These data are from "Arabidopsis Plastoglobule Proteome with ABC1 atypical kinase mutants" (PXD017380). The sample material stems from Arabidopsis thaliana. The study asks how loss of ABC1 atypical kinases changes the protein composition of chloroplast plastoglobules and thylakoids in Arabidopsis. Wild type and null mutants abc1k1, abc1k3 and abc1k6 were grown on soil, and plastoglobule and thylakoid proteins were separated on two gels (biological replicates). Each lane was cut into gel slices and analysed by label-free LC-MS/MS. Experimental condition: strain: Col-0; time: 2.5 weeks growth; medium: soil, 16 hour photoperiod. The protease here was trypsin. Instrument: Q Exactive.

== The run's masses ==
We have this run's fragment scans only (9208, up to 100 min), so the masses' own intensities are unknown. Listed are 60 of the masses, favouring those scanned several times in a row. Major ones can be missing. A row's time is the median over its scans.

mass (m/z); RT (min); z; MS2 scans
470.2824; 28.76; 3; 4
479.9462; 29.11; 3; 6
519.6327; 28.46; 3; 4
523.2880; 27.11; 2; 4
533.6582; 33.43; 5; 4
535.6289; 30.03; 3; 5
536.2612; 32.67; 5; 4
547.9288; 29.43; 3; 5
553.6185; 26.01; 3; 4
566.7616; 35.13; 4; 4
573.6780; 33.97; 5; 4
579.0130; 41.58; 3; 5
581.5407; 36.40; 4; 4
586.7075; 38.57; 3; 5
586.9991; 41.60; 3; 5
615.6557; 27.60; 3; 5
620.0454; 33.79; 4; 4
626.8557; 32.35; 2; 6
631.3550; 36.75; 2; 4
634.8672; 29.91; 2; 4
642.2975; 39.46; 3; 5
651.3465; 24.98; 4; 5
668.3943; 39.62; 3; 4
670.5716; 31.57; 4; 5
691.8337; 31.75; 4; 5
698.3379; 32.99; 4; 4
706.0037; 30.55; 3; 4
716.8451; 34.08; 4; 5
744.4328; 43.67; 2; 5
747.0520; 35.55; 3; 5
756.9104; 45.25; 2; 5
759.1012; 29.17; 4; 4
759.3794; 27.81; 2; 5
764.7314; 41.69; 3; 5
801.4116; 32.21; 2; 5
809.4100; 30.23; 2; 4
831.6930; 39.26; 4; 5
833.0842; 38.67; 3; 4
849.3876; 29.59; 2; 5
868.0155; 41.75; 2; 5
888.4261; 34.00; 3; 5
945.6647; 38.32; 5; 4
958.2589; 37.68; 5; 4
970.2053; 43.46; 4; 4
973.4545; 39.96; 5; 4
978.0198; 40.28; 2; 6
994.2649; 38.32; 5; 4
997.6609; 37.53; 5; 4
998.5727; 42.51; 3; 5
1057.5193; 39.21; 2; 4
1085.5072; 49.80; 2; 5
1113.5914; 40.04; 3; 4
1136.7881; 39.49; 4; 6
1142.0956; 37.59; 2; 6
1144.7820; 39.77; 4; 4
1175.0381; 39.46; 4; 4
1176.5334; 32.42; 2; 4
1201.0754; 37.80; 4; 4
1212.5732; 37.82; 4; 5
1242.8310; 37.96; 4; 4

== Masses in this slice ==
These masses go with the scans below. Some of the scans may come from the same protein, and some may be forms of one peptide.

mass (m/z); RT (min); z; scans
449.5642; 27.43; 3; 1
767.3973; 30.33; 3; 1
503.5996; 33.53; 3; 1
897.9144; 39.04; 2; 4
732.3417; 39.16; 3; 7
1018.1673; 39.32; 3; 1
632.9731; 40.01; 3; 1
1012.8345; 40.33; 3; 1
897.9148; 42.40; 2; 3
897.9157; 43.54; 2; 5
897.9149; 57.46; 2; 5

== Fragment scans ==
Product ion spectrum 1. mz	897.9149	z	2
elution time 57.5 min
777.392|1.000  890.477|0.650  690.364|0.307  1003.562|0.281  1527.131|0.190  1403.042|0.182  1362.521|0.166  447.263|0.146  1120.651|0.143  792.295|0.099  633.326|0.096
Putative peptide: M[+15.9949]ALSTEKLLDFSDT[+79.9663]K - 25% or M[+15.9949]ALSTEKLLDFS[+79.9663]DTK - 15% or something unlisted - 60%
Positional isomers that this scan does not fully resolve.
Source protein: hypothetical protein (AT9943_LOCUS11117, A0A7G2EQF8), if the peptide is right
Identified fragments for the first candidate:
mz,ion
777.392,b7
792.295,y6
890.477,b8
1003.562,b9

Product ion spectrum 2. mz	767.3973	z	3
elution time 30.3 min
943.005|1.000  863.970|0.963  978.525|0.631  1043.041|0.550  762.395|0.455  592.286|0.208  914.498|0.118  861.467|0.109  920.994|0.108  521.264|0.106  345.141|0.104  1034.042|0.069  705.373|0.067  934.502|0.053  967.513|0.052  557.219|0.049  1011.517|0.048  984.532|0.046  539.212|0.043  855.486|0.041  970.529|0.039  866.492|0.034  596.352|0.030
Putative peptide: TNEAGTPLRAPTTEVGLATAC[+57.0215]R[+14.0157] - 35% or something unlisted - 65%
Source protein: Tocopherol cyclase, chloroplastic (VTE1, Q94FY7), if the peptide is right
Identified fragments:
mz,ion
345.141,b3
557.219,b6-17
592.286,y5
705.373,y6
762.395,y7
861.467,y8
863.970,y16^2+
914.498,y17^2+
934.502,y18-17^2+
943.005,y18^2+
967.513,b20-18^2+
978.525,y19^2+
1011.517,b10
1034.042,y20-18^2+
1043.041,y20^2+

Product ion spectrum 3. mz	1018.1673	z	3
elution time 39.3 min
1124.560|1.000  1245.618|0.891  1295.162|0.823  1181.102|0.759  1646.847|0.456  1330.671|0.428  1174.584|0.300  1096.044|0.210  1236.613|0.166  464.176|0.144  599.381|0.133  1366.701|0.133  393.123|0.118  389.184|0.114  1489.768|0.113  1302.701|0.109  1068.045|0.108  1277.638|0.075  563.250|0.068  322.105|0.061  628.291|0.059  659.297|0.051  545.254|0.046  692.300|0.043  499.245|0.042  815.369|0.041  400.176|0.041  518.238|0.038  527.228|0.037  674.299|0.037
Putative peptide: SSM[+15.9949]AAVEIGGGPWFGTWKGDTSNTPELLK - 90%
Source protein: Tocopherol cyclase, chloroplastic (VTE1, Q94FY7)
Identified fragments:
mz,ion
322.105,b3
389.184,internal-M[+15.9949]AAV
464.176,b5
563.250,b6
599.381,y5
628.291,b7-64
692.300,b7
1096.044,y20^2+
1124.560,y21^2+
1174.584,y11
1181.102,y22^2+
1236.613,y23-18^2+
1245.618,y23^2+
1295.162,y24^2+
1302.701,y12
1330.671,y25^2+
1646.847,y15

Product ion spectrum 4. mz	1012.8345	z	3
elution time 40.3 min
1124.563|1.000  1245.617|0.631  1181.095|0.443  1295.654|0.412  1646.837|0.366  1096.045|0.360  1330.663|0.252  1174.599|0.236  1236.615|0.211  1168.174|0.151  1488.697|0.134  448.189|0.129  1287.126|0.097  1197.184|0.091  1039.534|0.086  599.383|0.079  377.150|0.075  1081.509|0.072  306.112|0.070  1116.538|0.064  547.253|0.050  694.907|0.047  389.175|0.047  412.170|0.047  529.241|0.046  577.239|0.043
Compared with scan 3, this peptide measures about 16.00 Da lighter. The peaks in common include scan 3's y5, y11, y15, y20^2+, y21^2+, y22^2+, y23^2+ and y25^2+. Shifted by that mass: scan 3's b3 to 306.112, b5 to 448.189, b6 to 547.253.
Putative peptide: SSMAAVEIGGGPWFGTWKGDTSNTPELLK - 90%
Source protein: Tocopherol cyclase, chloroplastic (VTE1, Q94FY7)
Identified fragments:
mz,ion
306.112,b3
377.150,b4
448.189,b5
529.241,b6-18
547.253,b6
599.383,y5
1096.045,y20^2+
1124.563,y21^2+
1174.599,y11
1181.095,y22^2+
1236.615,y23-18^2+
1245.617,y23^2+
1330.663,y25^2+
1646.837,y15

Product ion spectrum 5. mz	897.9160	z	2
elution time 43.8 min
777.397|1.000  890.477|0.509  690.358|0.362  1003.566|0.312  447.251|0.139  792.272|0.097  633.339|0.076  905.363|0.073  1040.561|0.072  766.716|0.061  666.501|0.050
Putative peptide: no confident match

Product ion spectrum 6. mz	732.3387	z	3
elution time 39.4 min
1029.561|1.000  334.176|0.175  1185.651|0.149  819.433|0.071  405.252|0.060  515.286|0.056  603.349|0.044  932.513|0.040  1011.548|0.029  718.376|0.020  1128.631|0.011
Putative peptide: unidentified
Several fragments fit a peptide of similar m/z: VLTMERLYGVPLTDLDSIR, 3+, precursor 731.07. Ions: y5 603.349, y6 718.376, y9 1029.561, y10 1128.631, y11 1185.651

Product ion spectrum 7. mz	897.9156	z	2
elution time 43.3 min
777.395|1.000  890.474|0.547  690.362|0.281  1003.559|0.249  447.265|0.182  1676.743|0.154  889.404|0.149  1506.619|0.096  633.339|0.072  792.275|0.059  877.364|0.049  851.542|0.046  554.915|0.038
Putative peptide: no reliable match

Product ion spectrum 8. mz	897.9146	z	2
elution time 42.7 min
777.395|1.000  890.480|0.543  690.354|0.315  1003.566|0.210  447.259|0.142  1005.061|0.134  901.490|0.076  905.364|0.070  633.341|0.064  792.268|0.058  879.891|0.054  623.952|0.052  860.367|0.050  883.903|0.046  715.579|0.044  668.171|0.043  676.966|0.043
Putative peptide: no reliable match

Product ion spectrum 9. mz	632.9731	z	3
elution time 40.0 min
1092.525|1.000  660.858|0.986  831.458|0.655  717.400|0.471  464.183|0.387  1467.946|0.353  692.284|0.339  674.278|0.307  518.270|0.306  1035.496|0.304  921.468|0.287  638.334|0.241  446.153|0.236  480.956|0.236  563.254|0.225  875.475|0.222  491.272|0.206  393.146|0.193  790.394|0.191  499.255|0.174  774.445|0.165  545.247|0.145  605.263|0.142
Relative to scan 3, the neutral mass is about 1155.58 Da lighter. Shared peaks include that scan's b5 and b6. Shifted by that mass: scan 3's y15 to 491.272 (y4 here).
Putative peptide: SSM[+15.9949]AAVEIGGGPWFGTWK - 90%
Source protein: Tocopherol cyclase, chloroplastic (VTE1, Q94FY7)
Identified fragments:
mz,ion
393.146,b4
464.183,b5
491.272,y4
499.255,b6-64
545.247,b6-18
563.254,b6
638.334,y5
674.278,b7-18
921.468,y7
1035.496,y9
1092.525,y10

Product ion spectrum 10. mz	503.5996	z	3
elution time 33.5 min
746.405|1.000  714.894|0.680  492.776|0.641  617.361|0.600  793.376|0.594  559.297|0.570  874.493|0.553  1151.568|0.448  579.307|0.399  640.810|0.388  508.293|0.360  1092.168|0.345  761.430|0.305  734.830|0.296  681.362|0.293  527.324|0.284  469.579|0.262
Putative peptide: FMLDQKELELSR - 90%
Source protein: Protein PTST homolog 3, chloroplastic (PTST, F4KFB3)
Identified fragments:
mz,ion
492.776,y8-18^2+
559.297,y9^2+
617.361,y5
681.362,y11^2+
746.405,y6
874.493,y7

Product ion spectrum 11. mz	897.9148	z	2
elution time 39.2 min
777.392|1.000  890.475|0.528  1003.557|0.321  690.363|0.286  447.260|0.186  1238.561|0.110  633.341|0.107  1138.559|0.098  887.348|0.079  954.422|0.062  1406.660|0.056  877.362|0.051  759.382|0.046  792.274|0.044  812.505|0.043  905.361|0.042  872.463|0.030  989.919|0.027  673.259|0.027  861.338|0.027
Putative peptide: no peptide assigned

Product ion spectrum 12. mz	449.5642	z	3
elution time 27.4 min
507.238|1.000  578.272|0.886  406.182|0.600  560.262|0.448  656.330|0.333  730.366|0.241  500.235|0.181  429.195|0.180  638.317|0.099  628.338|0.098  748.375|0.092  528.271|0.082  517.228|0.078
Putative peptide: APTTEVGLATAC[+57.0215]R - 99%
Source protein: Tocopherol cyclase, chloroplastic (VTE1, Q94FY7)
Identified fragments:
mz,ion
406.182,y3
429.195,internal-PTTE
500.235,b5
507.238,y4
560.262,y5-18
578.272,y5
638.317,y12^2+
656.330,b7
730.366,y7-18
748.375,y7

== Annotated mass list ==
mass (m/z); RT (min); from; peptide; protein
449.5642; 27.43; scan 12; APTTEVGLATAC[+57.0215]R; VTE1
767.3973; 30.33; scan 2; TNEAGTPLRAPTTEVGLATAC[+57.0215]R[+14.0157] (only a guess); VTE1, if the peptide is right
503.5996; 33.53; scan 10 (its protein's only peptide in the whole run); FMLDQKELELSR; PTST (rests on one peptide)
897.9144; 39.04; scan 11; unassigned; -
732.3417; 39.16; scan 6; unassigned; -
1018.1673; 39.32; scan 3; SSM[+15.9949]AAVEIGGGPWFGTWKGDTSNTPELLK; VTE1
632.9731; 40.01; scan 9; SSM[+15.9949]AAVEIGGGPWFGTWK; VTE1
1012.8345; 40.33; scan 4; SSMAAVEIGGGPWFGTWKGDTSNTPELLK; VTE1
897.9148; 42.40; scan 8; unassigned; -
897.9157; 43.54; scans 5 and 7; unassigned; -
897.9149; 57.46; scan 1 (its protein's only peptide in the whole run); M[+15.9949]ALSTEKLLDFSDT[+79.9663]K (only a guess); hypothetical protein (A0A7G2EQF8), if the peptide is right (rests on one peptide)

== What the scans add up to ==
- Scans 3, 4, 9 and 12: 3 peptides of Tocopherol cyclase, chloroplastic (VTE1, Q94FY7). These scans cover residues 395-407 and 436-464 of its 488 residues. Scan 2 may belong here too.